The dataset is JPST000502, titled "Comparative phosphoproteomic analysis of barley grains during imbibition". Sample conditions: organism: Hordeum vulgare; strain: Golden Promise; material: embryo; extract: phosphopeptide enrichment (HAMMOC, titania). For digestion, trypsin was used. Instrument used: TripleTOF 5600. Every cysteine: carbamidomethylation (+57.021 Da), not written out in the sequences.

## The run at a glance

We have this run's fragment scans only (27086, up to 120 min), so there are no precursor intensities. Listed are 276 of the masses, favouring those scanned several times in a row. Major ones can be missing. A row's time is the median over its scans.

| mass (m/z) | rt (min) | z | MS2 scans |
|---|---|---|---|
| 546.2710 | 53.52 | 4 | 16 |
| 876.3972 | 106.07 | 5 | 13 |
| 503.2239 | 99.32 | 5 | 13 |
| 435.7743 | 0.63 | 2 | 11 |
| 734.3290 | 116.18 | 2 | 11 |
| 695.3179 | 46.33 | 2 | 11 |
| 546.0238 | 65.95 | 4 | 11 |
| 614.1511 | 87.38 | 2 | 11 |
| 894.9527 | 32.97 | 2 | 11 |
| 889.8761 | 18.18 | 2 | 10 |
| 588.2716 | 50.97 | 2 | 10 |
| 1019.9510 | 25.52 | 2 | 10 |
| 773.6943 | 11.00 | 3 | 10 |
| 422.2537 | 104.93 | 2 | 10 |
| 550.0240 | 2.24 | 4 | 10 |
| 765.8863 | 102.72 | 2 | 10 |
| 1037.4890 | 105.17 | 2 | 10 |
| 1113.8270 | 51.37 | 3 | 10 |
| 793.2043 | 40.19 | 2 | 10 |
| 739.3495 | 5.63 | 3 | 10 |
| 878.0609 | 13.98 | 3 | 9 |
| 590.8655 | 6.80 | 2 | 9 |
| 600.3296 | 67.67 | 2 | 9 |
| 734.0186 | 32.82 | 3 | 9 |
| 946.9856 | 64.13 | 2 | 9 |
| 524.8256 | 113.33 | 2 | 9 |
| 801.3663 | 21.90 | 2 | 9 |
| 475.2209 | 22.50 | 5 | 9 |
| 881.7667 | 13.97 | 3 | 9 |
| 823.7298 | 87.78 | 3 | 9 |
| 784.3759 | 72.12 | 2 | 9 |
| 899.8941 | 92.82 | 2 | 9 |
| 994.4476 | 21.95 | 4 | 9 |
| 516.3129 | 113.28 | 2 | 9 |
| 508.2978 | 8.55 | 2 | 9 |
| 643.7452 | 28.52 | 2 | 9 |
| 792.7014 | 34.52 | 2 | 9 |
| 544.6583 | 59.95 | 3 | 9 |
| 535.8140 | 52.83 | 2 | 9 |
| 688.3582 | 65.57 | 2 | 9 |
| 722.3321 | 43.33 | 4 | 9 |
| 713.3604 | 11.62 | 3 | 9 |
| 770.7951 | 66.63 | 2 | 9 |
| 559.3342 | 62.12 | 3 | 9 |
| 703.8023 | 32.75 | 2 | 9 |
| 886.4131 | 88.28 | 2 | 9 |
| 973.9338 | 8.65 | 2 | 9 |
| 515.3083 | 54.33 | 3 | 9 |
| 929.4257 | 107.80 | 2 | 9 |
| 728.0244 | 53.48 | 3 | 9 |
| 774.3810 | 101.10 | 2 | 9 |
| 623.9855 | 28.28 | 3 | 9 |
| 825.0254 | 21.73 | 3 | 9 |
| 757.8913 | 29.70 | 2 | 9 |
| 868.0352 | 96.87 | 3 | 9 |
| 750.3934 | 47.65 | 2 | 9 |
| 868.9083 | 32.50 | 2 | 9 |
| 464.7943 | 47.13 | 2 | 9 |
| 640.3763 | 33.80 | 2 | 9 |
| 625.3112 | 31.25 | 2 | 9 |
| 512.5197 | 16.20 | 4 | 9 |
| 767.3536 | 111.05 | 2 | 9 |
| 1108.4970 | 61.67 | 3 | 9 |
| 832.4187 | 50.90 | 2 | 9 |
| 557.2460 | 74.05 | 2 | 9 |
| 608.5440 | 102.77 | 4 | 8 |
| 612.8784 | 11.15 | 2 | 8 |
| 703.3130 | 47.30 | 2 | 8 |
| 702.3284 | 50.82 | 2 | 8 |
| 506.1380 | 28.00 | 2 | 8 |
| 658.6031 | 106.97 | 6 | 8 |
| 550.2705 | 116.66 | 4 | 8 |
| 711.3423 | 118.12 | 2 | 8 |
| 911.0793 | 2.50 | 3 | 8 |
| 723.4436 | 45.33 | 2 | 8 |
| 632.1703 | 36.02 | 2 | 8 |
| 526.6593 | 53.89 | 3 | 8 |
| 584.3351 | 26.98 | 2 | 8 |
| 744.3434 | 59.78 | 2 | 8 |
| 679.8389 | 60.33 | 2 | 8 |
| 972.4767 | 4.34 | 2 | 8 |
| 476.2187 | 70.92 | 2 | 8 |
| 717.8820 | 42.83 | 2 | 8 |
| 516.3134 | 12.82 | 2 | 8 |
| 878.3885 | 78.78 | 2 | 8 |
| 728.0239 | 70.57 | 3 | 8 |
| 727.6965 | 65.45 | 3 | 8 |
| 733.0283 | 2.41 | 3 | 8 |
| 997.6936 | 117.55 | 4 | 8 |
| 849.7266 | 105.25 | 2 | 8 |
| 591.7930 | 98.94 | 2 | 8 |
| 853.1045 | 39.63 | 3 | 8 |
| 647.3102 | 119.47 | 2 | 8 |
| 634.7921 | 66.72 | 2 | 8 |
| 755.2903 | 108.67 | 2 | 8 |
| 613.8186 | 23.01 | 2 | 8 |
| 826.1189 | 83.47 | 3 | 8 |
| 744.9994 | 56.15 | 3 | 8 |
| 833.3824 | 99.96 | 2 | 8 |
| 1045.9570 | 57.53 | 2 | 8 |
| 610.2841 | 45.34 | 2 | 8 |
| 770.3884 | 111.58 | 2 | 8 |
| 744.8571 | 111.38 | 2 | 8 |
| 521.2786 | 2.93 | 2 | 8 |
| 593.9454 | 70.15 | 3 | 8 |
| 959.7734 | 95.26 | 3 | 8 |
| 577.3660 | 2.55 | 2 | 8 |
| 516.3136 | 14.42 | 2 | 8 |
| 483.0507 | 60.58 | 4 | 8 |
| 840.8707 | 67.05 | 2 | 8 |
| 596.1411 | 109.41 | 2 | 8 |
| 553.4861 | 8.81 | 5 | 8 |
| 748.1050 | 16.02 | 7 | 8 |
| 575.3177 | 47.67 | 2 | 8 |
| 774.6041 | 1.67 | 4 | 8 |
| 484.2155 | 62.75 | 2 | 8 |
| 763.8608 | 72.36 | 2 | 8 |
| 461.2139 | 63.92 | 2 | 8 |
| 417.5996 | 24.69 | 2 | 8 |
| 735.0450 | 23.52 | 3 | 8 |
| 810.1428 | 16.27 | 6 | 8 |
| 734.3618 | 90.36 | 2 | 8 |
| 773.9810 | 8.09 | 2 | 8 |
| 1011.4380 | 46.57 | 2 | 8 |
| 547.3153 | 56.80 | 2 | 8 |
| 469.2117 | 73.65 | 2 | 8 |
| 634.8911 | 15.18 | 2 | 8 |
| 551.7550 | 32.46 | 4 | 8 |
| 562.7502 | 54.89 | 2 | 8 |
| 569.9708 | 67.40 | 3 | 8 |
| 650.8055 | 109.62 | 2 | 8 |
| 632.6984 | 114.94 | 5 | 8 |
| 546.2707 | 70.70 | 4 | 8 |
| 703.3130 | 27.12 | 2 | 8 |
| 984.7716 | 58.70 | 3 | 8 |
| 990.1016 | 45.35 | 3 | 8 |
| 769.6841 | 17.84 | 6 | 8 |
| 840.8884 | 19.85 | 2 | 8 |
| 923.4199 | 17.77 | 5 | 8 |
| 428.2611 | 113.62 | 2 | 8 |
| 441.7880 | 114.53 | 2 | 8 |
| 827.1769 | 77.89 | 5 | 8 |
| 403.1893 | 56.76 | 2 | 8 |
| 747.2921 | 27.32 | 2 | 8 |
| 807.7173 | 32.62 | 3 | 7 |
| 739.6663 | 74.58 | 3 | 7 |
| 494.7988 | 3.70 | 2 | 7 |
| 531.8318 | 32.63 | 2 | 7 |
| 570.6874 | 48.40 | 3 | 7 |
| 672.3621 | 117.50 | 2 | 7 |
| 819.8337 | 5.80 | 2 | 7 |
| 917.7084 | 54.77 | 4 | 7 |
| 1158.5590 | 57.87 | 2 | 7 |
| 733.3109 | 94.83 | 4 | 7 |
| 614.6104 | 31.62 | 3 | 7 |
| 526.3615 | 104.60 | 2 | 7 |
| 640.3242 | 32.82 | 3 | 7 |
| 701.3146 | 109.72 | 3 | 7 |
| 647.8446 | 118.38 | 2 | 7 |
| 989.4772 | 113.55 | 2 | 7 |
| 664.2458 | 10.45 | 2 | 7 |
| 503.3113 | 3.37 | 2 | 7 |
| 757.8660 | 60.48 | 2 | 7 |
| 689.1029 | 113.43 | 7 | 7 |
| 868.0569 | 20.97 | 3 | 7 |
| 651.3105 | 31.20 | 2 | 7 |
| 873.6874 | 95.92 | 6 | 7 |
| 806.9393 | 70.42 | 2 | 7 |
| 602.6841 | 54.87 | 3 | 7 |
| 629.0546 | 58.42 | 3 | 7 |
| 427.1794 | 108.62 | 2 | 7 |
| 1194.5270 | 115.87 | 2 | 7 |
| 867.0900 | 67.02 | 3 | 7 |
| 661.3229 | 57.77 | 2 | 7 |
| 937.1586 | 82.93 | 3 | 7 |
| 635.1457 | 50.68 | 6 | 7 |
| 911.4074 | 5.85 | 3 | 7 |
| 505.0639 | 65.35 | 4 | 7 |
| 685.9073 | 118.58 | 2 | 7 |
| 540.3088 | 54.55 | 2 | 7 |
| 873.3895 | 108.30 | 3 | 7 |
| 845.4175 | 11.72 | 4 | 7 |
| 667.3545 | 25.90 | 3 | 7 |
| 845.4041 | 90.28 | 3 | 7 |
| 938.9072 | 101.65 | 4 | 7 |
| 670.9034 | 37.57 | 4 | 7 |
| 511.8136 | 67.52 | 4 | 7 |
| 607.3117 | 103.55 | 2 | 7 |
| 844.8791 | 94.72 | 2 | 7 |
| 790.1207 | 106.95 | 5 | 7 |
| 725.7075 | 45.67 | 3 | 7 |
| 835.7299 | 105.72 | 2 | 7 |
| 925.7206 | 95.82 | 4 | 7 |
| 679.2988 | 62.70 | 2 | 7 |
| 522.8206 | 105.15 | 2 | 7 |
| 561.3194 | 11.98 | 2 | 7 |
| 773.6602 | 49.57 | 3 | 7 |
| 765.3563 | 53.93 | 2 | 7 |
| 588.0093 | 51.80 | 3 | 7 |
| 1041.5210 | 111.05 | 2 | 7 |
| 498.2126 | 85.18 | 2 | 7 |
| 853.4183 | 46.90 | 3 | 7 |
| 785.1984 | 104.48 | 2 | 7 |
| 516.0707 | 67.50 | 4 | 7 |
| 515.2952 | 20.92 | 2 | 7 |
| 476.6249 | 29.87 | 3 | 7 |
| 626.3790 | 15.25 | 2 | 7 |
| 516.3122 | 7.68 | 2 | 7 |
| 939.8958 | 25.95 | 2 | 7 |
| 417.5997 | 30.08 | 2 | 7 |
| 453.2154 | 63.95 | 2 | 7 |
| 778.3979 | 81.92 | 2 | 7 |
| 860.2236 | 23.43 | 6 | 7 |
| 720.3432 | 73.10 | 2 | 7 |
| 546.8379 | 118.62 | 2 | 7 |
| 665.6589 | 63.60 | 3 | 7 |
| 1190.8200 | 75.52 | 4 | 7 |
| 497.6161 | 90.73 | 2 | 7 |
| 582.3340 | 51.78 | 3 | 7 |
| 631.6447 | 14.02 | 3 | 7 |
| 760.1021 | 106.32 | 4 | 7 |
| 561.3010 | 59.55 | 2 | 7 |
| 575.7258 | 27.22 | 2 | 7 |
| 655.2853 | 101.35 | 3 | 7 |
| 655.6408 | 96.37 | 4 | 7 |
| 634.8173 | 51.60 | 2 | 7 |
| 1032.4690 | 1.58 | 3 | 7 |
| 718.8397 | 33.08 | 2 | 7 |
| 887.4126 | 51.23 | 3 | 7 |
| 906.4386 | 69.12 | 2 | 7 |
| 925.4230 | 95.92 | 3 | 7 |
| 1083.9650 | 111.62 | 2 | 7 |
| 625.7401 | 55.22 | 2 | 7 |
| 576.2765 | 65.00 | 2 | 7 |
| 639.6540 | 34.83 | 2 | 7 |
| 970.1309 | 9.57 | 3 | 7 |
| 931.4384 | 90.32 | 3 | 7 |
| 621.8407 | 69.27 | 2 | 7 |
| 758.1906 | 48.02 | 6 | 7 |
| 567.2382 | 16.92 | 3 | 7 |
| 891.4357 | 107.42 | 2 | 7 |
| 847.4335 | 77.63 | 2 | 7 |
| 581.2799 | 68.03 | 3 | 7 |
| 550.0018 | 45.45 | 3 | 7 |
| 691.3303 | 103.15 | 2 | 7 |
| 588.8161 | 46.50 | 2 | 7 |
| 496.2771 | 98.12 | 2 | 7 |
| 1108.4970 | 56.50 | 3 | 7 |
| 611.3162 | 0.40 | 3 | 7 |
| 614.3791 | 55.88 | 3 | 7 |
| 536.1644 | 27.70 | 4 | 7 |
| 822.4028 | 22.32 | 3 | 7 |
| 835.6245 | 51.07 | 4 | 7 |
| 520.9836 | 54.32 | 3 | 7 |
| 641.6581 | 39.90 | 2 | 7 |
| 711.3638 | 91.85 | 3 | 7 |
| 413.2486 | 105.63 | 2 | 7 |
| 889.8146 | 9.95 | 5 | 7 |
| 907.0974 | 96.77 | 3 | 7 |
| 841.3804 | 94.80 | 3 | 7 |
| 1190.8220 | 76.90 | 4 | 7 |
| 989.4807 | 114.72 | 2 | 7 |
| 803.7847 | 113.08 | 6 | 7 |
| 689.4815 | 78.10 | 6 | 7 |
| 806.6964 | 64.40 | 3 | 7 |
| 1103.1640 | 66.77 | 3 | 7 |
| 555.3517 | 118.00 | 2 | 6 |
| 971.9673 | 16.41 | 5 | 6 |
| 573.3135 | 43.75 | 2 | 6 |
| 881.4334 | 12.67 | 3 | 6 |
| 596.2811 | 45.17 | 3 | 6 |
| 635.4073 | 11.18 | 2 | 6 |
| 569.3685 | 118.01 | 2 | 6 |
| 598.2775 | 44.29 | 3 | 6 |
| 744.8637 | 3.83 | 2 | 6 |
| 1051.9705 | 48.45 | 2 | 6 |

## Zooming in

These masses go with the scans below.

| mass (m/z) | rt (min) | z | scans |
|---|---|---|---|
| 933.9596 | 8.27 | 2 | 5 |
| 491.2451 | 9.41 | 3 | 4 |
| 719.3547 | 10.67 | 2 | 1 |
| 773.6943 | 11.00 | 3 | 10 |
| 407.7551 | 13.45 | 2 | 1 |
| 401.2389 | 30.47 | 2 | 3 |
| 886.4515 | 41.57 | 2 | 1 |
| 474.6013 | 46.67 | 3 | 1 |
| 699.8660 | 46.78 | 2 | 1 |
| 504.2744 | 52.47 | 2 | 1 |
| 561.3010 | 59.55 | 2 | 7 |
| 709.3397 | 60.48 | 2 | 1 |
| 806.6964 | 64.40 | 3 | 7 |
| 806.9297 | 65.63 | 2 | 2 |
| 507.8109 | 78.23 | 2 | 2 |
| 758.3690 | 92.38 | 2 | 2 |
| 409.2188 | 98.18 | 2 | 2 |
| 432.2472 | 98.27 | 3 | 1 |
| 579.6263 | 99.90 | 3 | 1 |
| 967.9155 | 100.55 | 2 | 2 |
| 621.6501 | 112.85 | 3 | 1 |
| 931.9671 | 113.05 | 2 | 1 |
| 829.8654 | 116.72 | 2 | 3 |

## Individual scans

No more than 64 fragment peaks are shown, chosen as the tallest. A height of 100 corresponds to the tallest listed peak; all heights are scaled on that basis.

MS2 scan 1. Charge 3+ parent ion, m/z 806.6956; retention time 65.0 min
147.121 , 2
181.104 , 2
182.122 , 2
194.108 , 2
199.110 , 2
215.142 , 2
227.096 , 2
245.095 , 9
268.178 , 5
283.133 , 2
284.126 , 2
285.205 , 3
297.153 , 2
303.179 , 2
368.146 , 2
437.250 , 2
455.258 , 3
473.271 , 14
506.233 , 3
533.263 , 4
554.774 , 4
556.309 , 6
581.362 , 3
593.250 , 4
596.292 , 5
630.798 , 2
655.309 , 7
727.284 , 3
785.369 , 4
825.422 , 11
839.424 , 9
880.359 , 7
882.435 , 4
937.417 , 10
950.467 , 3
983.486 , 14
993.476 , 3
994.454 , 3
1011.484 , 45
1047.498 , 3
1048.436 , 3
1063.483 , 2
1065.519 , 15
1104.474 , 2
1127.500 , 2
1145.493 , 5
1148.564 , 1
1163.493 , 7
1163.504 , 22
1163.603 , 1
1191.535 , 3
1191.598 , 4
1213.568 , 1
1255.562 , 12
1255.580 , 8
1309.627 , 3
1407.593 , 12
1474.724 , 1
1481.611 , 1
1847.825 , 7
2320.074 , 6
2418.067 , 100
Ion assignments:
| m/z | ion |
|---|---|
| 2418.067 | precursor |
| 1011.484 | b9 |
| 1065.519 | y10-H3PO4 |
| 473.271 | y4 |
| 1407.593 | y12 |
| 825.422 | b7 |
| 937.417 | y8 |
| 245.095 | internal PM[Oxidation] |
| 839.424 | y8-H3PO4 |
| 1255.580 | b11 |
| 1163.493 | y10 |
| 655.309 | y12-H3PO4²⁺ |
| 1847.825 | b17-H3PO4 |
| 556.309 | y5-H3PO4 |
| 268.178 | b2-NH3 |
| 1145.493 | y20²⁺ |
| 882.435 | b8 |
| 533.263 | y10-H3PO4²⁺ |
| 554.774 | b10²⁺ |
| 581.362 | b5 |
| 455.258 | y4-H2O |
| 993.476 | b9-H2O |
| 1048.436 | y9-H2O |
| 994.454 | b9-NH3 |
| 285.205 | b2 |
| 1309.627 | y12-H3PO4 |
| 199.110 | internal PT |
| 284.126 | internal GEP |
| 1127.500 | b20-H2O²⁺ |
Likeliest peptide: KRPAQEDGEPM[Oxidation]PEGPET[Phospho]PTQK (0.99)

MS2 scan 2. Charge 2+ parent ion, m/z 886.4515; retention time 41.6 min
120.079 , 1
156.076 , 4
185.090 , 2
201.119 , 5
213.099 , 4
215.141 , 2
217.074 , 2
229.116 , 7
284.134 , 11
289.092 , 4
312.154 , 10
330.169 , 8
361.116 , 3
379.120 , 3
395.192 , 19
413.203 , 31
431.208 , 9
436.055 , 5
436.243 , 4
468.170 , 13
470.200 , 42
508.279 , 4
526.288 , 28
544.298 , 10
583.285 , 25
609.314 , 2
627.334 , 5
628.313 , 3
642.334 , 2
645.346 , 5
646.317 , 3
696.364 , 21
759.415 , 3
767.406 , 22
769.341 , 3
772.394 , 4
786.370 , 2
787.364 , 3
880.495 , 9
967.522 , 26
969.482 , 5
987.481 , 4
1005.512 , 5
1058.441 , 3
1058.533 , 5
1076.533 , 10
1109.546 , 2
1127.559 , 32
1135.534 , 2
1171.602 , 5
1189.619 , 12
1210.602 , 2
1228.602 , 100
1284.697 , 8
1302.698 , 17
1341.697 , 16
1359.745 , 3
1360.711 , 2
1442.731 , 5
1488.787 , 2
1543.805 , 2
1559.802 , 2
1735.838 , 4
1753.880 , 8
Ion assignments:
| m/z | ion |
|---|---|
| 1228.602 | y12 |
| 470.200 | y5 |
| 1127.559 | y11 |
| 413.203 | b4-H2O |
| 526.288 | b5-H2O |
| 967.522 | y10 |
| 583.285 | y6 |
| 767.406 | y8 |
| 696.364 | y7 |
| 1302.698 | b12 |
| 1341.697 | y13 |
| 1189.619 | b11 |
| 284.134 | y3 |
| 544.298 | b5 |
| 1076.533 | b10 |
| 312.154 | b3-H2O |
| 880.495 | y9 |
| 431.208 | b4 |
| 1284.697 | b12-H2O |
| 330.169 | b3 |
| 229.116 | b2 |
| 1442.731 | y14 |
| 645.346 | b6 |
| 1058.533 | b10-H2O |
| 627.334 | b6-H2O |
| 1171.602 | b11-H2O |
| 987.481 | b9-H2O |
| 213.099 | y2 |
| 156.076 | y1 |
| 772.394 | y15²⁺ |
| 787.364 | b7-H2O |
| 1109.546 | y11-H2O |
| 1559.802 | b15 |
| 1210.602 | y12-H2O |
| 215.141 | internal LT |
Likeliest peptide: DLTTITCSLALLGEAGH (0.99)

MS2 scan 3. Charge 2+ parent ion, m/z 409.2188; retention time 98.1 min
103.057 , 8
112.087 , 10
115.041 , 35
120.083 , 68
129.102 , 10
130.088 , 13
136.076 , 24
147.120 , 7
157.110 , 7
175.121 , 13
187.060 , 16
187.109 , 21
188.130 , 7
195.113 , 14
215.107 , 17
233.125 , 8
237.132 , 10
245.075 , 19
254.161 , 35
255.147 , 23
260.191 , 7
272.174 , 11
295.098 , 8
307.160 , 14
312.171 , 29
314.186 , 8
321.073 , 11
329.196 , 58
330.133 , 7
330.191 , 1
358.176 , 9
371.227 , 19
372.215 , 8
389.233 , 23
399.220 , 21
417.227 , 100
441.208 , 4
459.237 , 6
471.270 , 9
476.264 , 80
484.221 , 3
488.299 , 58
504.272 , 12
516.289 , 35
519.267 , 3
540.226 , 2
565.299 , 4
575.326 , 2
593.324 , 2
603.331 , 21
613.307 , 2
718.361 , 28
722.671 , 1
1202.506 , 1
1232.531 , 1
Ion assignments: no ion series assigned
Likeliest peptide: no reliable match

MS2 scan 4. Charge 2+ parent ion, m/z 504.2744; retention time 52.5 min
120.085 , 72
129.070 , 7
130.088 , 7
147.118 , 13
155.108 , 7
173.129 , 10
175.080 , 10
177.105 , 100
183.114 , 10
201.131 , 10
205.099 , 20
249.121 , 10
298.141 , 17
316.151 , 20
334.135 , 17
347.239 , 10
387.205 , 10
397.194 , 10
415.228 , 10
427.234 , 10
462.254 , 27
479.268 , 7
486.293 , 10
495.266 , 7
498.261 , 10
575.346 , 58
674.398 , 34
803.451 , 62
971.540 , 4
Ion assignments:
| m/z | ion |
|---|---|
| 177.105 | a2 |
| 803.451 | y7 |
| 575.346 | y5 |
| 674.398 | y6 |
| 462.254 | y4 |
| 316.151 | internal IDS |
| 205.099 | b2 |
| 298.141 | internal IDS-H2O |
| 334.135 | b3 |
| 130.088 | y1-NH3 |
| 495.266 | precursor-H2O²⁺ |
Likeliest peptide: GFEVIDSIK (0.99)

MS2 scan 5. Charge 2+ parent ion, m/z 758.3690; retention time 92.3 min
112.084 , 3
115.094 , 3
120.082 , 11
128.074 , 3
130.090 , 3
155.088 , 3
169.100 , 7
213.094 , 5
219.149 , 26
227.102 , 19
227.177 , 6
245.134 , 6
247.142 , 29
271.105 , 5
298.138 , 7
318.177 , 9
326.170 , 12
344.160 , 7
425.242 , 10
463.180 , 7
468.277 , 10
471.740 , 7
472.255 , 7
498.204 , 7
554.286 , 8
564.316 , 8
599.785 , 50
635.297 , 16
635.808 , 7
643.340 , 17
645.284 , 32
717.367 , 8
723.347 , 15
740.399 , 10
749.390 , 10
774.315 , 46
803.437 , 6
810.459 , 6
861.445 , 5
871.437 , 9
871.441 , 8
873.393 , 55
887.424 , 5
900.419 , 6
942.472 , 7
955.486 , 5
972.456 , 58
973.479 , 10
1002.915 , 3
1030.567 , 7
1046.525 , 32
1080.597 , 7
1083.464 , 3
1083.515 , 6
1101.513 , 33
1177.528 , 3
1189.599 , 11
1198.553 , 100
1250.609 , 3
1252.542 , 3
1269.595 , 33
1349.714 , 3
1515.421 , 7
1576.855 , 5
Ion assignments:
| m/z | ion |
|---|---|
| 1198.553 | y9 |
| 972.456 | y7 |
| 873.393 | y6 |
| 599.785 | y9²⁺ |
| 774.315 | y5 |
| 1101.513 | y8 |
| 1269.595 | y10 |
| 645.284 | y4 |
| 247.142 | b2 |
| 219.149 | a2 |
| 227.102 | internal PE |
| 643.340 | b6 |
| 635.297 | y10²⁺ |
| 326.170 | internal PEV |
| 120.082 | Imm-F |
| 318.177 | b3 |
| 871.441 | b8 |
| 298.138 | internal APE |
| 498.204 | y3 |
Likeliest peptide: VFAPEVVEFCYR (0.99)

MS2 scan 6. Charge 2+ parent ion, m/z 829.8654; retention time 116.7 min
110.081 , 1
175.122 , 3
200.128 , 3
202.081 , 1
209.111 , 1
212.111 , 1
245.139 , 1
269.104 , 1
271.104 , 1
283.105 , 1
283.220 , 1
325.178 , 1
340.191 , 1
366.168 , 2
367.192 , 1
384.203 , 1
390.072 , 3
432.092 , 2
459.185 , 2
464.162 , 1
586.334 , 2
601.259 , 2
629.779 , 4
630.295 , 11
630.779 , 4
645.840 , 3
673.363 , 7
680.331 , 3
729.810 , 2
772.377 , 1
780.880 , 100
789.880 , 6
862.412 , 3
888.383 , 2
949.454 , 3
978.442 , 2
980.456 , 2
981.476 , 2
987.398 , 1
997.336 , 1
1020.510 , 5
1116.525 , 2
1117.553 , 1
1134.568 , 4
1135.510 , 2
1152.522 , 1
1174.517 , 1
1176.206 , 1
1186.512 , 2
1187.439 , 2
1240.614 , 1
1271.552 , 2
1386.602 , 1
Ion assignments:
| m/z | ion |
|---|---|
| 780.880 | precursor-H3PO4²⁺ |
| 673.363 | y6 |
| 1020.510 | y9 |
| 1134.568 | y10 |
| 680.331 | y12-H3PO4²⁺ |
| 175.122 | y1 |
| 645.840 | y11²⁺ |
| 586.334 | y5 |
| 888.383 | b8-H3PO4 |
| 1116.525 | y10-H2O |
| 1186.512 | b11-H3PO4 |
| 271.104 | b3-H3PO4 |
| 202.081 | b2 |
Likeliest peptide: SNS[Phospho]RNAFESPNLSR (0.65); else S[Phospho]NSRNAFESPNLSR (0.35)
Localization is not certain.

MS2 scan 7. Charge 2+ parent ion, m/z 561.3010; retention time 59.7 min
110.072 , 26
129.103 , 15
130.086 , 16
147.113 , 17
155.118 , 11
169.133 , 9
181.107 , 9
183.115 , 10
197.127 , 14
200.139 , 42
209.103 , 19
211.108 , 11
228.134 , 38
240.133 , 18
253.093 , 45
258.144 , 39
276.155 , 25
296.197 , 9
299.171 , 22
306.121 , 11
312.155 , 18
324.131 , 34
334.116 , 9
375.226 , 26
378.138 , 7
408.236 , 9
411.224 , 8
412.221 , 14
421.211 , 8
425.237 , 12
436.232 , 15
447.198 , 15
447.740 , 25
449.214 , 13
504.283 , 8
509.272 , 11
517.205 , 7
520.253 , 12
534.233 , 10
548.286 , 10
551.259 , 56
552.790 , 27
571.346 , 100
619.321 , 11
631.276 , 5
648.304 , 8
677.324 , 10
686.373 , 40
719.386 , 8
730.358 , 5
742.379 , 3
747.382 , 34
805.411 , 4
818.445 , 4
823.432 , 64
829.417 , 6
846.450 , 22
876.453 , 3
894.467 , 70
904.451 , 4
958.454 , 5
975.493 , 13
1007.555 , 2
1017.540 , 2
Ion assignments:
| m/z | ion |
|---|---|
| 571.346 | y5 |
| 894.467 | y8 |
| 823.432 | y7 |
| 551.259 | b5 |
| 253.093 | internal HD |
| 200.139 | a2 |
| 686.373 | y6 |
| 258.144 | y2-H2O |
| 228.134 | b2 |
| 324.131 | internal AHD |
| 747.382 | b7 |
| 552.790 | precursor-NH3²⁺ |
| 110.072 | Imm-H |
| 375.226 | y3 |
| 276.155 | y2 |
| 447.740 | y8²⁺ |
| 846.450 | b8 |
| 299.171 | b3 |
| 209.103 | internal AH |
| 312.155 | internal DPV |
| 147.113 | y1 |
| 130.086 | y1-NH3 |
| 129.103 | y1-H2O |
| 436.232 | b4 |
| 412.221 | y7²⁺ |
| 975.493 | b9 |
| 449.214 | internal HDPV |
| 425.237 | internal PVVE |
| 211.108 | b2-NH3 |
| 534.233 | b5-NH3 |
| 296.197 | internal PVV |
| 181.107 | internal AH-CO |
| 408.236 | a4 |
| 648.304 | b6 |
| 411.224 | internal DPVV |
| 504.283 | y9²⁺ |
| 719.386 | a7 |
| 829.417 | b8-NH3 |
| 730.358 | b7-NH3 |
| 958.454 | b9-NH3 |
| 876.453 | y8-H2O |
| 1007.555 | y9 |
Likeliest peptide: NLAHDPVVEK (0.99)

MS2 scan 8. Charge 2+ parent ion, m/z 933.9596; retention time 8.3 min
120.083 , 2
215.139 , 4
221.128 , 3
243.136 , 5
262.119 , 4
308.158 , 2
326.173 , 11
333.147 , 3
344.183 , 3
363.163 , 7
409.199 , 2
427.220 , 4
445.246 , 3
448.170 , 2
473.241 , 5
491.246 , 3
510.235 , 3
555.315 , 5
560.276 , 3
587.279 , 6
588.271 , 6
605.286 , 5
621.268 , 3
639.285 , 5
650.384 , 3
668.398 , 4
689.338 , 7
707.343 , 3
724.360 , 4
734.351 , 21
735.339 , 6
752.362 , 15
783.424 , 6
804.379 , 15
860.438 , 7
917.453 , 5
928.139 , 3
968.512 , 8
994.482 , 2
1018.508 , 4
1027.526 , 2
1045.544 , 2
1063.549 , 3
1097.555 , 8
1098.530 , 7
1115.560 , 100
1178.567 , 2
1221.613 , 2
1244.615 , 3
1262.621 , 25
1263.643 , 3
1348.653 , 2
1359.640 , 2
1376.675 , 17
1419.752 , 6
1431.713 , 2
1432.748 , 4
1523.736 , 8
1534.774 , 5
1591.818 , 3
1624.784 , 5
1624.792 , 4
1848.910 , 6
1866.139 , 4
Ion assignments:
| m/z | ion |
|---|---|
| 1115.560 | y10 |
| 1262.621 | y11 |
| 734.351 | b6-H2O |
| 1376.675 | y12 |
| 804.379 | y7 |
| 752.362 | b6 |
| 326.173 | b3-H2O |
| 1523.736 | y13 |
| 1097.555 | y10-H2O |
| 689.338 | y6 |
| 860.438 | b15²⁺ |
| 1098.530 | y10-NH3 |
| 735.339 | b6-NH3 |
| 1419.752 | b12 |
| 587.279 | b5-H2O |
| 588.271 | b5-NH3 |
| 473.241 | b4-H2O |
| 605.286 | b5 |
| 917.453 | y8 |
| 1534.774 | b13 |
| 1624.784 | y14 |
| 555.315 | internal PTIDK |
| 243.136 | b2 |
| 427.220 | internal PTID |
| 215.139 | a2 |
| 1018.508 | y9 |
| 668.398 | internal PTIDKL |
| 262.119 | internal FN |
| 333.147 | y3 |
| 510.235 | internal TFNF |
| 344.183 | b3 |
| 1063.549 | b9 |
| 1244.615 | y11-H2O |
| 491.246 | b4 |
| 1591.818 | b14 |
| 1359.640 | y12-NH3 |
| 448.170 | y4 |
| 120.083 | Imm-F |
| 1045.544 | b9-H2O |
| 1178.567 | b10 |
Likeliest peptide: EITFNFPTIDKLDGQE (0.99)

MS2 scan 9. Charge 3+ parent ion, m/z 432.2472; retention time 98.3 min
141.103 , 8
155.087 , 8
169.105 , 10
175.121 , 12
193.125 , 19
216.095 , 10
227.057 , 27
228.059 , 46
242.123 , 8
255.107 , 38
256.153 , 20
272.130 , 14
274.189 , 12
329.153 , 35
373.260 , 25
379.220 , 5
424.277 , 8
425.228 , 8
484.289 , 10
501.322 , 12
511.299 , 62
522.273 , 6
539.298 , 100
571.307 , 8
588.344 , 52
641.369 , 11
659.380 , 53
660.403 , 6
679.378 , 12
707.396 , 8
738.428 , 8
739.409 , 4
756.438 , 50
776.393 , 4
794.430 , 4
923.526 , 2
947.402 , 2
Ion assignments:
| m/z | ion |
|---|---|
| 539.298 | b5 |
| 511.299 | a5 |
| 659.380 | y6 |
| 588.344 | y5 |
| 756.438 | y7 |
| 255.107 | b2-NH3 |
| 329.153 | b3 |
| 373.260 | y3 |
| 175.121 | y1 |
| 274.189 | y2 |
| 501.322 | y4 |
| 641.369 | y6-H2O |
| 484.289 | y4-NH3 |
| 707.396 | b7 |
| 738.428 | y7-H2O |
| 522.273 | b5-NH3 |
| 739.409 | y7-NH3 |
| 776.393 | b8-H2O |
| 794.430 | b8 |
Likeliest peptide: DRGPLPASQVVR (0.99)

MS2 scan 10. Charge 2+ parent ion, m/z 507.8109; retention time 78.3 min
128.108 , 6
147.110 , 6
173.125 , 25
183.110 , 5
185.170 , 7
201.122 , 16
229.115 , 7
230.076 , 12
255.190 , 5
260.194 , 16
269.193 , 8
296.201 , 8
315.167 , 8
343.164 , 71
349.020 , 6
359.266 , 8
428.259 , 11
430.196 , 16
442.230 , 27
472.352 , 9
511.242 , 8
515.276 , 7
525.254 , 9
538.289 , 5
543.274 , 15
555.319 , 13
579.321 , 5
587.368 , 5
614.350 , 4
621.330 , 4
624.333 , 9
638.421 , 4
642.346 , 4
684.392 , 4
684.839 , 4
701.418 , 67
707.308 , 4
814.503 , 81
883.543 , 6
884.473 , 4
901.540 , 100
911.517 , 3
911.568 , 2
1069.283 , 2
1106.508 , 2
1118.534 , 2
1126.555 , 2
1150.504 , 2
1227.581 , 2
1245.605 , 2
Ion assignments:
| m/z | ion |
|---|---|
| 901.540 | y8 |
| 814.503 | y7 |
| 701.418 | y6 |
| 442.230 | internal NDLV |
| 201.122 | b2 |
| 260.194 | y2 |
| 543.274 | b5 |
| 230.076 | internal ND |
| 472.352 | y4 |
| 296.201 | b3-H2O |
| 315.167 | internal SIN |
| 359.266 | y3 |
| 515.276 | a5 |
| 147.110 | y1 |
| 183.110 | b2-H2O |
| 587.368 | y5 |
| 684.392 | y6-NH3 |
Likeliest peptide: ISINDLVIK (0.99)

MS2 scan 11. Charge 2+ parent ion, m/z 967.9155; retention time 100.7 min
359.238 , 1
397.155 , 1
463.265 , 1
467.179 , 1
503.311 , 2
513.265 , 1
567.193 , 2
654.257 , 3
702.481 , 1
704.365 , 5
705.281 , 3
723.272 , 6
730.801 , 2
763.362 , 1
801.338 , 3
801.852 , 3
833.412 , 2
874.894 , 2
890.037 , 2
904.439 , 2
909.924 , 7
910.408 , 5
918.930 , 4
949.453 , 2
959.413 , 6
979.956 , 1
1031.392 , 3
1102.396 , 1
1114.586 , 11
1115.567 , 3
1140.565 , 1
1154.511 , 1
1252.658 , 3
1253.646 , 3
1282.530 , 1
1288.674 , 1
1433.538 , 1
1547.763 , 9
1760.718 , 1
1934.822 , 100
Ion assignments:
| m/z | ion |
|---|---|
| 1934.822 | precursor |
| 1114.586 | y11 |
| 723.272 | b7-H3PO4 |
| 959.413 | precursor-NH3²⁺ |
| 704.365 | y7 |
| 910.408 | y17²⁺ |
| 918.930 | precursor-H3PO4²⁺ |
| 801.852 | y15-H2O²⁺ |
| 1031.392 | b9 |
| 654.257 | b6 |
| 904.439 | y9 |
| 833.412 | y8 |
| 874.894 | y16²⁺ |
| 359.238 | y3 |
| 1760.718 | b17 |
Likeliest peptide: DAQDHSS[Phospho]PLAESNGSLAR (0.95)

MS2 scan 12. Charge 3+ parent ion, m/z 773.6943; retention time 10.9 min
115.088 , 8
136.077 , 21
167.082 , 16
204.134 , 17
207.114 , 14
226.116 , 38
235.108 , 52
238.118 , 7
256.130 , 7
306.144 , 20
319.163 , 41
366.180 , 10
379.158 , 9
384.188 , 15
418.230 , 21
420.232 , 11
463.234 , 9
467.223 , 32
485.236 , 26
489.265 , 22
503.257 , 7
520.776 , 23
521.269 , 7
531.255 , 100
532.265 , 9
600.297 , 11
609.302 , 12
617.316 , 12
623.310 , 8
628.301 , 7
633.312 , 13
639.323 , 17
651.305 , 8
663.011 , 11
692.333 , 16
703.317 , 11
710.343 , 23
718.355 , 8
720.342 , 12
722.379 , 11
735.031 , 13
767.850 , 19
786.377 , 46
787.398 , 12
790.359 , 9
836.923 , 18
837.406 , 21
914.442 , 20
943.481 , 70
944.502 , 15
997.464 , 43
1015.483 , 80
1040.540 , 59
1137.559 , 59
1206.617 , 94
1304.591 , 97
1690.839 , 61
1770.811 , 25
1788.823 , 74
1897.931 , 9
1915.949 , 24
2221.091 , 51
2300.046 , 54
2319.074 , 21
Ion assignments:
| m/z | ion |
|---|---|
| 531.255 | b5 |
| 1304.591 | y12 |
| 1206.617 | y12-H3PO4 |
| 1015.483 | b11 |
| 1788.823 | y18 |
| 943.481 | y9 |
| 1690.839 | y18-H3PO4 |
| 1040.540 | y10 |
| 235.108 | b2 |
| 786.377 | b8 |
| 997.464 | b11-H2O |
| 319.163 | y3 |
| 226.116 | internal PQ |
| 485.236 | internal PGTGAT |
| 1770.811 | y18-H2O |
| 1915.949 | y20-H3PO4 |
| 520.776 | y10²⁺ |
| 489.265 | y5 |
| 418.230 | y4 |
| 2319.074 | precursor |
| 136.077 | Imm-Y |
| 306.144 | b3 |
| 914.442 | b10 |
| 204.134 | y2 |
| 384.188 | internal QPGT |
| 207.114 | a2 |
| 617.316 | y6 |
| 703.317 | y13²⁺ |
| 600.297 | y6-NH3 |
| 463.234 | y9-H2O²⁺ |
| 718.355 | y15-H3PO4²⁺ |
| 623.310 | internal PPTQQA |
| 238.118 | internal PGT-H2O |
| 256.130 | internal PGT |
| 503.257 | a5 |
| 628.301 | b6 |
Likeliest peptide: YAAPQPGTGATPS[Phospho]PPTQQAVDGK (0.99)

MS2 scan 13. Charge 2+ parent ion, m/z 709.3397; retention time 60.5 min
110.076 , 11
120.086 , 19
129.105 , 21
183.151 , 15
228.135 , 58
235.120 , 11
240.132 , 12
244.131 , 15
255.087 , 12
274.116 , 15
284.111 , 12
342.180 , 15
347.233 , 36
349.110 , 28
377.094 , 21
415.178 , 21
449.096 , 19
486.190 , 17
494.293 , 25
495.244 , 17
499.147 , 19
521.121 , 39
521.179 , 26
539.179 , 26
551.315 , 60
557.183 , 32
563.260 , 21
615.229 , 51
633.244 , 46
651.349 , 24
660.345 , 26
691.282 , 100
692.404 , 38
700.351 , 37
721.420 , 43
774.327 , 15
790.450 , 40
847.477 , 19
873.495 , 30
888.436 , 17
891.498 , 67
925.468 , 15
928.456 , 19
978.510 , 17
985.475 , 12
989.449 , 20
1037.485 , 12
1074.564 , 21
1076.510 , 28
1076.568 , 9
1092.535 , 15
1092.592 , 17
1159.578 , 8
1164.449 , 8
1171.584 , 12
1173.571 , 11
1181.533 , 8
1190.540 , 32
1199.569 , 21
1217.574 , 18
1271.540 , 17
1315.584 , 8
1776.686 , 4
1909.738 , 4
Ion assignments:
| m/z | ion |
|---|---|
| 891.498 | y9-H3PO4 |
| 551.315 | y5 |
| 228.135 | b2 |
| 721.420 | y7 |
| 790.450 | y8-H3PO4 |
| 700.351 | precursor-H2O²⁺ |
| 347.233 | y3 |
| 1190.540 | y11 |
| 1076.510 | y10 |
| 660.345 | precursor-H3PO4²⁺ |
| 494.293 | y4 |
| 888.436 | y8 |
| 1092.592 | y11-H3PO4 |
| 495.244 | y9²⁺ |
| 978.510 | y10-H3PO4 |
| 342.180 | b3 |
| 1173.571 | b12-H3PO4 |
Likeliest peptide: LNNSTS[Phospho]GIGFSLK (0.99)

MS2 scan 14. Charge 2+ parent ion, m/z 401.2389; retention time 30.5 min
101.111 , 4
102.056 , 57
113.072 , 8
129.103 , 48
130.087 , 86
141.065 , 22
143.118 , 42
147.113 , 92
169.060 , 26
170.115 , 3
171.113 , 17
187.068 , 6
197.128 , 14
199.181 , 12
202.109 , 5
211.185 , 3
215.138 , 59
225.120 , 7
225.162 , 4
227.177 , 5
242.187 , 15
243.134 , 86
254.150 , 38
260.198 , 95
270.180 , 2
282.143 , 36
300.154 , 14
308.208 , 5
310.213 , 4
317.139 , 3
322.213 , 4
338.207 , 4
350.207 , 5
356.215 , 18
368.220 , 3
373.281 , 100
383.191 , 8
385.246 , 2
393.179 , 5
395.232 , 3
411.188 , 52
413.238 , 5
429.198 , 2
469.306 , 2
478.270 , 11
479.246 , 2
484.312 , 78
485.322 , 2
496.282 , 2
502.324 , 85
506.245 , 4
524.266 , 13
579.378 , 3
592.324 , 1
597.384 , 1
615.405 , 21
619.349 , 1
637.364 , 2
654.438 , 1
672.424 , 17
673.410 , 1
Ion assignments:
| m/z | ion |
|---|---|
| 373.281 | y3 |
| 260.198 | y2 |
| 147.113 | y1 |
| 243.134 | internal LE |
| 130.087 | y1-NH3 |
| 502.324 | y4 |
| 484.312 | y4-H2O |
| 215.138 | internal LE-CO |
| 102.056 | a1 |
| 411.188 | b4-H2O |
| 129.103 | y1-H2O |
| 143.118 | internal GL-CO |
| 282.143 | b3-H2O |
| 169.060 | b2-H2O |
| 615.405 | y5 |
| 356.215 | internal LEL |
| 171.113 | internal GL |
| 672.424 | y6 |
| 242.187 | y2-H2O |
| 300.154 | b3 |
| 524.266 | b5-H2O |
| 199.181 | internal LL-CO |
| 187.068 | b2 |
| 227.177 | internal LL |
| 308.208 | y5²⁺ |
| 413.238 | internal GLEL |
| 338.207 | internal LEL-H2O |
| 429.198 | b4 |
| 637.364 | b6-H2O |
Likeliest peptide: EGLELLK (0.99)

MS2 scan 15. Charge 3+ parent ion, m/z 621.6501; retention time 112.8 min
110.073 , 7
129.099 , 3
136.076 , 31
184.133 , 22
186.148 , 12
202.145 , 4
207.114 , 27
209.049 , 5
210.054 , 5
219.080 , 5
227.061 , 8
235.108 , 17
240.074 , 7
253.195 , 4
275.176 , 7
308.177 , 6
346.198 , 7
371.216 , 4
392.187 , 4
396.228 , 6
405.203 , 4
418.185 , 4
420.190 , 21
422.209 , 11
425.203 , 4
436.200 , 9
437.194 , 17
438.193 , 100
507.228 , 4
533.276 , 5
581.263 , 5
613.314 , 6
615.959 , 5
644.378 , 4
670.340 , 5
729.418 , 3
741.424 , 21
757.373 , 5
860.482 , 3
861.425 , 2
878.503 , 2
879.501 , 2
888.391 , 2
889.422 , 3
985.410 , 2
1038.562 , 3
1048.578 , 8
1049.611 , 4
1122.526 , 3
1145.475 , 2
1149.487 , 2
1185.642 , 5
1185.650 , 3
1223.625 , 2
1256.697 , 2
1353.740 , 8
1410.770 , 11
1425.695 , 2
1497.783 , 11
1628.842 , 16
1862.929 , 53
Ion assignments:
| m/z | ion |
|---|---|
| 1862.929 | precursor |
| 136.076 | Imm-Y |
| 207.114 | a2 |
| 741.424 | y8 |
| 235.108 | b2 |
| 1628.842 | y17 |
| 1410.770 | y15 |
| 1497.783 | y16 |
| 1353.740 | y14 |
| 1048.578 | y11 |
| 110.073 | Imm-H |
| 275.176 | y3 |
| 396.228 | internal PLAN |
| 371.216 | y8²⁺ |
| 644.378 | y7 |
| 1185.650 | y12 |
| 1122.526 | b11 |
| 1256.697 | y13 |
Likeliest peptide: AYMSGPAHGIHPLANAAGK (0.99)

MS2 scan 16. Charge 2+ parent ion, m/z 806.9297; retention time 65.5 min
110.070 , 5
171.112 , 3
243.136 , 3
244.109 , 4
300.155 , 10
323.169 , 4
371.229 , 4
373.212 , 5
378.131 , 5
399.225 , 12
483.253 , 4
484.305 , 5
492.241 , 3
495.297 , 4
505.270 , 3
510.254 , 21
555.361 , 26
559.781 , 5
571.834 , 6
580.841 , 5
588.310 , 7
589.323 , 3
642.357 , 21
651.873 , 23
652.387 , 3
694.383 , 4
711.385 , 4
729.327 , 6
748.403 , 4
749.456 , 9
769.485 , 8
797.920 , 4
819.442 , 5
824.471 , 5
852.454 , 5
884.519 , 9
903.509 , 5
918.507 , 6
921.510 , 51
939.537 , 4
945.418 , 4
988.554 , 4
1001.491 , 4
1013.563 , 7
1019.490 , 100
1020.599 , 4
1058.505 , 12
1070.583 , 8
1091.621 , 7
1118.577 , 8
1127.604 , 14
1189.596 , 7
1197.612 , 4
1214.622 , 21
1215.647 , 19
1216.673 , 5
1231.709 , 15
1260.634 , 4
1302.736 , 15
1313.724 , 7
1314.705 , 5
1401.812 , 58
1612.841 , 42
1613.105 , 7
Ion assignments:
| m/z | ion |
|---|---|
| 555.361 | y5 |
| 1214.622 | y12 |
| 1127.604 | y11 |
| 1058.505 | b11 |
| 399.225 | b4 |
| 300.155 | b3 |
| 884.519 | y8 |
| 1070.583 | y10 |
| 769.485 | y7 |
| 1013.563 | y9 |
| 1313.724 | y13 |
| 729.327 | b8 |
| 371.229 | a4 |
| 945.418 | b10 |
| 797.920 | precursor-H2O²⁺ |
| 1197.612 | y12-NH3 |
| 171.112 | b2 |
Likeliest peptide: AVEVSGGEDTLPAVLR (0.99)

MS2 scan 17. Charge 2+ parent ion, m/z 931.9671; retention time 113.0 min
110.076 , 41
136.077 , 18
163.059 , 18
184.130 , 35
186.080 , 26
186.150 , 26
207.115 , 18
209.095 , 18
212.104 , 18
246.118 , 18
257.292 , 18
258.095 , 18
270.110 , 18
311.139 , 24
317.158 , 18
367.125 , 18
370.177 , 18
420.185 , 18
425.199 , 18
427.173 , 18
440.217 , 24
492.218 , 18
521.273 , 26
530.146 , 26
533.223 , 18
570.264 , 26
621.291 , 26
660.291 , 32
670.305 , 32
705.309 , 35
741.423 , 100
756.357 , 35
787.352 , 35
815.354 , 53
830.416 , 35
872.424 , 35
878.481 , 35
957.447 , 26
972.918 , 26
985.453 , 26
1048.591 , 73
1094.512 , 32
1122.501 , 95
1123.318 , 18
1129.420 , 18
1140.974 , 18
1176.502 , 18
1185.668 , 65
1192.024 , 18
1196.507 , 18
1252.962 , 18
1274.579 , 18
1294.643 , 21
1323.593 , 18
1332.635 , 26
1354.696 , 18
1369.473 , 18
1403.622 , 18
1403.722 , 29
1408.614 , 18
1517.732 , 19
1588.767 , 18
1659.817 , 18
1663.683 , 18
The same neutral mass as scan 15, in a different charge state and at about the same time. The peaks in common include that scan's y8, y11 and y12.
Ion assignments:
| m/z | ion |
|---|---|
| 741.423 | y8 |
| 1122.501 | b11 |
| 1048.591 | y11 |
| 1185.668 | y12 |
| 815.354 | b8 |
| 787.352 | a8 |
| 830.416 | b17²⁺ |
| 878.481 | y9 |
| 660.291 | b7-H2O |
| 1332.635 | b13 |
| 985.453 | b10 |
| 1517.732 | b15 |
| 136.077 | Imm-Y |
| 207.115 | a2 |
| 1588.767 | b16 |
| 1659.817 | b17 |
Likeliest peptide: AYMSGPAHGIHPLANAAGK (0.90)

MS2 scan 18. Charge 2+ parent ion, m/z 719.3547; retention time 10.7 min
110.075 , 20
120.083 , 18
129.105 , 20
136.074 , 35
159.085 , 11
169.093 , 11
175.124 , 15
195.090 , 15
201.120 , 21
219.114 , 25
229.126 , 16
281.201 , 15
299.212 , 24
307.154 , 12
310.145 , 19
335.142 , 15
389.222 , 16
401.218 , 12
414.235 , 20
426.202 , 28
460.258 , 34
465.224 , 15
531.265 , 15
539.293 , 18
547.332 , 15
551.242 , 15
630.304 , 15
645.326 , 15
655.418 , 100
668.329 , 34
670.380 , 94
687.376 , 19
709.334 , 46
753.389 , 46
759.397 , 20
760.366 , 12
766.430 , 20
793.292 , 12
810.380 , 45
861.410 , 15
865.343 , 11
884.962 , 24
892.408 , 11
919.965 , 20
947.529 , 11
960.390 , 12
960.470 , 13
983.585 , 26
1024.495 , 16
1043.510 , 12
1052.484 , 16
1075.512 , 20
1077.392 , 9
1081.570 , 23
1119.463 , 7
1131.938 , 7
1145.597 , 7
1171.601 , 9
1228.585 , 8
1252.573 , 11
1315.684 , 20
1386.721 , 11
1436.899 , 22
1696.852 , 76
Ion assignments:
| m/z | ion |
|---|---|
| 709.334 | y6 |
| 810.380 | y7 |
| 299.212 | b3 |
| 414.235 | b4 |
| 1075.512 | y10-CH4SO |
| 120.083 | Imm-F |
| 1024.495 | y9 |
| 281.201 | b3-H2O |
| 861.410 | y8-CH4SO |
| 401.218 | y4-CH4SO |
| 1252.573 | y11 |
Likeliest peptide: GKIDVDTPFGNM[Oxidation]K (0.90)
Likely interfering peptide: FAVAAPAAAASGGAAAAAPKEEEK [z=3] - b2 219.114, b4 389.222, b5 460.258, y12 1171.601, y19 1696.852

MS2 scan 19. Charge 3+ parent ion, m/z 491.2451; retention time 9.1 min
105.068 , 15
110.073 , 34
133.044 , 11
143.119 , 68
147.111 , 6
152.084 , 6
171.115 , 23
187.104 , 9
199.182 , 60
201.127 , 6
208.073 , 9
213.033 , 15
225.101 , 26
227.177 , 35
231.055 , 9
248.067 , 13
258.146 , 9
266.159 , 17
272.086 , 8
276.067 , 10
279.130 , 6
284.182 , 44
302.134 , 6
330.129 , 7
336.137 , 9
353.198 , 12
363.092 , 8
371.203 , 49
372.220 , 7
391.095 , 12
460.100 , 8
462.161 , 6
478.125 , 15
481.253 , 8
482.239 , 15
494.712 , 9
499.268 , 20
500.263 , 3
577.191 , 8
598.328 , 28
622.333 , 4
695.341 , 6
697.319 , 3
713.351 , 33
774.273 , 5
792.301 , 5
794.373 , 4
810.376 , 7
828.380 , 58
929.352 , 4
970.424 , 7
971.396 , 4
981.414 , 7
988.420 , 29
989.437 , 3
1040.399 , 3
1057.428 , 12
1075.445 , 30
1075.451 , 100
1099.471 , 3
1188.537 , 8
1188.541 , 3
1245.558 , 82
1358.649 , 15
Ion assignments:
| m/z | ion |
|---|---|
| 1245.558 | y11 |
| 199.182 | a2 |
| 828.380 | y7 |
| 371.203 | y3 |
| 227.177 | b2 |
| 110.073 | Imm-H |
| 713.351 | y6 |
| 1075.445 | y9 |
| 988.420 | y8 |
| 598.328 | y5 |
| 499.268 | y4 |
| 266.159 | y2-H2O |
| 478.125 | internal SCDD |
| 482.239 | y4-NH3 |
| 1358.649 | y12 |
| 391.095 | internal CDD |
| 1057.428 | y9-H2O |
| 353.198 | y3-H2O |
| 133.044 | Imm-C(cam) |
| 276.067 | internal CD |
| 258.146 | internal GIS |
| 494.712 | y8²⁺ |
| 481.253 | y4-H2O |
| 1188.537 | y10 |
| 810.376 | y7-H2O |
| 330.129 | internal DDV |
| 147.111 | y1 |
| 695.341 | y6-H2O |
| 971.396 | y8-NH3 |
| 1188.541 | b11 |
Likeliest peptide: LLGISCDDVQSHK (0.99)

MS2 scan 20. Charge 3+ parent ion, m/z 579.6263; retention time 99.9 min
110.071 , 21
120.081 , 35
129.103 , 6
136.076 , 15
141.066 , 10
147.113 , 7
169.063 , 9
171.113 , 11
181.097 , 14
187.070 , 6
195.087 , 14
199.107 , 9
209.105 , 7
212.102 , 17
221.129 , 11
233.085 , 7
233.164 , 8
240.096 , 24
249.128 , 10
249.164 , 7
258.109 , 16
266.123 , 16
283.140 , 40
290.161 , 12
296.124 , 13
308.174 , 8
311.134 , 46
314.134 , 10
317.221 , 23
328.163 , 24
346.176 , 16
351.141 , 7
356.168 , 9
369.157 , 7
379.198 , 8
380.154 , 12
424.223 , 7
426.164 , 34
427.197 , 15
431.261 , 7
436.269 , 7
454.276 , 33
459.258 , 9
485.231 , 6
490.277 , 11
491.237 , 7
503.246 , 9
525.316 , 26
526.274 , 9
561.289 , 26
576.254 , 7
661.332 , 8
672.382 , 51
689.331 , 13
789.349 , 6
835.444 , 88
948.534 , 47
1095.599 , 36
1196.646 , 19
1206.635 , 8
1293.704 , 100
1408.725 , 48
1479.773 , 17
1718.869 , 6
Ion assignments:
| m/z | ion |
|---|---|
| 1293.704 | y11 |
| 835.444 | y7 |
| 672.382 | y6 |
| 1408.725 | y12 |
| 948.534 | y8 |
| 311.134 | b4-H2O |
| 1095.599 | y9 |
| 120.081 | Imm-F |
| 426.164 | b5-H2O |
| 454.276 | y4 |
| 525.316 | y5 |
| 240.096 | b3-H2O |
| 317.221 | y3 |
| 110.071 | Imm-H |
| 1196.646 | y10 |
| 1479.773 | y13 |
| 266.123 | internal AHG |
| 258.109 | b3 |
| 346.176 | internal PTF |
| 136.076 | Imm-Y |
| 181.097 | internal PT-H2O |
| 195.087 | internal HG |
| 296.124 | internal DPT-H2O |
| 171.113 | internal GL |
| 314.134 | internal DPT |
| 169.063 | b2-H2O |
| 199.107 | internal PT |
| 308.174 | internal HGL |
| 209.105 | internal AH |
| 147.113 | y1 |
| 424.223 | internal FLY |
| 436.269 | y4-H2O |
| 187.070 | b2 |
| 789.349 | b8 |
| 129.103 | y1-H2O |
Likeliest peptide: EGAADPTFLYFAHGLK (0.99)

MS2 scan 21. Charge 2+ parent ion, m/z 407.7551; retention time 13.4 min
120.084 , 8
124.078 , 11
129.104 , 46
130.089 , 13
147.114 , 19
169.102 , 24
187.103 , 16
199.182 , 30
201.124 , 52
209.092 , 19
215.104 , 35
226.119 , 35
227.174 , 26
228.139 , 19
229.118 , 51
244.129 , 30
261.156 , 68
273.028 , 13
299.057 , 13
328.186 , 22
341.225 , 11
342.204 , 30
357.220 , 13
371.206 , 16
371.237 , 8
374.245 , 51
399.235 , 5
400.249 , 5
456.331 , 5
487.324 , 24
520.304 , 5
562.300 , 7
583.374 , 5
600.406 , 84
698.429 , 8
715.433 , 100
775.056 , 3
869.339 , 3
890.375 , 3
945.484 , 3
Ion assignments:
| m/z | ion |
|---|---|
| 715.433 | y6 |
| 600.406 | y5 |
| 261.156 | y2 |
| 201.124 | internal DL-CO |
| 374.245 | y3 |
| 229.118 | internal DL |
| 129.104 | y1-H2O |
| 215.104 | b2 |
| 244.129 | y2-NH3 |
| 199.182 | internal LL-CO |
| 342.204 | internal DLL |
| 227.174 | internal LL |
| 487.324 | y4 |
| 328.186 | b3 |
| 147.114 | y1 |
| 357.220 | y3-NH3 |
| 399.235 | precursor-NH3²⁺ |
| 583.374 | y5-NH3 |
Likeliest peptide: VDLLINK (0.95)

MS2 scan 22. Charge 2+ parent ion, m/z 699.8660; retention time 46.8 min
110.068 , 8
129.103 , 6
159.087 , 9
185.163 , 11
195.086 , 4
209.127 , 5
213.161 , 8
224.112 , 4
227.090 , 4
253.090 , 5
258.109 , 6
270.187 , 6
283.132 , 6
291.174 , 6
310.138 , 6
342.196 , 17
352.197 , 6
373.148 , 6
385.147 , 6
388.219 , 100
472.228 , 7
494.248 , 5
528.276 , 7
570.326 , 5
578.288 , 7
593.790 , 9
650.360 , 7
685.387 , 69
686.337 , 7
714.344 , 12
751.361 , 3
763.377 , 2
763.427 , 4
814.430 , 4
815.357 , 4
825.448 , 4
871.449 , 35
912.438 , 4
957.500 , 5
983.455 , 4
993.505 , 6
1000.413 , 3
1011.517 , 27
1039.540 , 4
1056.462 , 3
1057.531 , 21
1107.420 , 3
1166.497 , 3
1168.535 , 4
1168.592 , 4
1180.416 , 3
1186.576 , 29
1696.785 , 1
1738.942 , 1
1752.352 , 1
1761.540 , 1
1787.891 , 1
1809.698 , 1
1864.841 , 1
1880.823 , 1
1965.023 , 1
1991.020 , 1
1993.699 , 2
Ion assignments:
| m/z | ion |
|---|---|
| 388.219 | y4 |
| 685.387 | y7 |
| 871.449 | y9 |
| 1186.576 | y11 |
| 1011.517 | b9 |
| 1057.531 | y10 |
| 342.196 | b3 |
| 714.344 | b6 |
| 185.163 | a2 |
| 593.790 | y11²⁺ |
| 213.161 | b2 |
| 528.276 | b4 |
| 993.505 | b9-H2O |
| 129.103 | y1-H2O |
| 373.148 | internal EWG |
| 570.326 | y6-H2O |
| 814.430 | y8 |
| 912.438 | b8 |
Likeliest peptide: VLEWGEPTVPSGK (0.99)

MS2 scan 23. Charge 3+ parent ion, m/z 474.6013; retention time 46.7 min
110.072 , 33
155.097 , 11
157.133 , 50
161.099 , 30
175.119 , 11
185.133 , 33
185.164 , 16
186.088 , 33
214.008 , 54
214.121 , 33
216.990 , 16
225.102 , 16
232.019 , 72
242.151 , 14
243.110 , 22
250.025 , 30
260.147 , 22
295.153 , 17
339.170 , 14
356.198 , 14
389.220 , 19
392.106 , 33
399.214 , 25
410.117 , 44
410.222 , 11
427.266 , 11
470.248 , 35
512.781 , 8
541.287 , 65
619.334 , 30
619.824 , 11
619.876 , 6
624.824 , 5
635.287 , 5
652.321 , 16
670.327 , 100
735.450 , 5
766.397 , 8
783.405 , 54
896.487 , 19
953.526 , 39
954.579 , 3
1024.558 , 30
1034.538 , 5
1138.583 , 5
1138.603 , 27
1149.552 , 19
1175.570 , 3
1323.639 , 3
Ion assignments:
| m/z | ion |
|---|---|
| 670.327 | y6 |
| 541.287 | y5 |
| 783.405 | y7 |
| 157.133 | a2 |
| 953.526 | y9 |
| 470.248 | y4 |
| 110.072 | Imm-H |
| 186.088 | internal NA |
| 214.121 | internal VN |
| 619.334 | y12²⁺ |
| 1024.558 | y10 |
| 1138.603 | y11 |
| 399.214 | y3 |
| 243.110 | internal NAG |
| 896.487 | y8 |
| 295.153 | y2-NH3 |
| 652.321 | y6-H2O |
| 242.151 | internal AGL |
| 175.119 | y1 |
| 512.781 | y10²⁺ |
| 766.397 | y7-NH3 |
| 735.450 | b8-NH3 |
Likeliest peptide: ALVNAGLIEAASHR (0.99)

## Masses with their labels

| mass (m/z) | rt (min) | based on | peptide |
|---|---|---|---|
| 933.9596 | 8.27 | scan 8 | EITFNFPTIDKLDGQE |
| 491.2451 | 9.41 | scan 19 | LLGISCDDVQSHK |
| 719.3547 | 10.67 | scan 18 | GKIDVDTPFGNM[Oxidation]K |
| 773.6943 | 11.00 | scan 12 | YAAPQPGTGATPS[Phospho]PPTQQAVDGK |
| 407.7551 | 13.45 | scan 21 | VDLLINK |
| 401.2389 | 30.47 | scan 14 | EGLELLK |
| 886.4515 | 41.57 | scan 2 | DLTTITCSLALLGEAGH |
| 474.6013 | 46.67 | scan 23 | ALVNAGLIEAASHR |
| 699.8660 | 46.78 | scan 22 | VLEWGEPTVPSGK |
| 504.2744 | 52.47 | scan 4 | GFEVIDSIK |
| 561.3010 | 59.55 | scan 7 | NLAHDPVVEK |
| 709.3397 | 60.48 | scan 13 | LNNSTS[Phospho]GIGFSLK |
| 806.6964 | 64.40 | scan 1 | KRPAQEDGEPM[Oxidation]PEGPET[Phospho]PTQK |
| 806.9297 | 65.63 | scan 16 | AVEVSGGEDTLPAVLR |
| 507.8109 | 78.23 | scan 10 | ISINDLVIK |
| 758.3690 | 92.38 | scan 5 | VFAPEVVEFCYR |
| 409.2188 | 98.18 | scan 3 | unassigned |
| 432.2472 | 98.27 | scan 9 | DRGPLPASQVVR |
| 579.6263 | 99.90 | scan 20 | EGAADPTFLYFAHGLK |
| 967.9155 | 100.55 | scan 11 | DAQDHSS[Phospho]PLAESNGSLAR |
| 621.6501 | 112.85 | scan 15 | AYMSGPAHGIHPLANAAGK |
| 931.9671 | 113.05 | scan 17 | AYMSGPAHGIHPLANAAGK |
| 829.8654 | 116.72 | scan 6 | SNS[Phospho]RNAFESPNLSR (site uncertain) |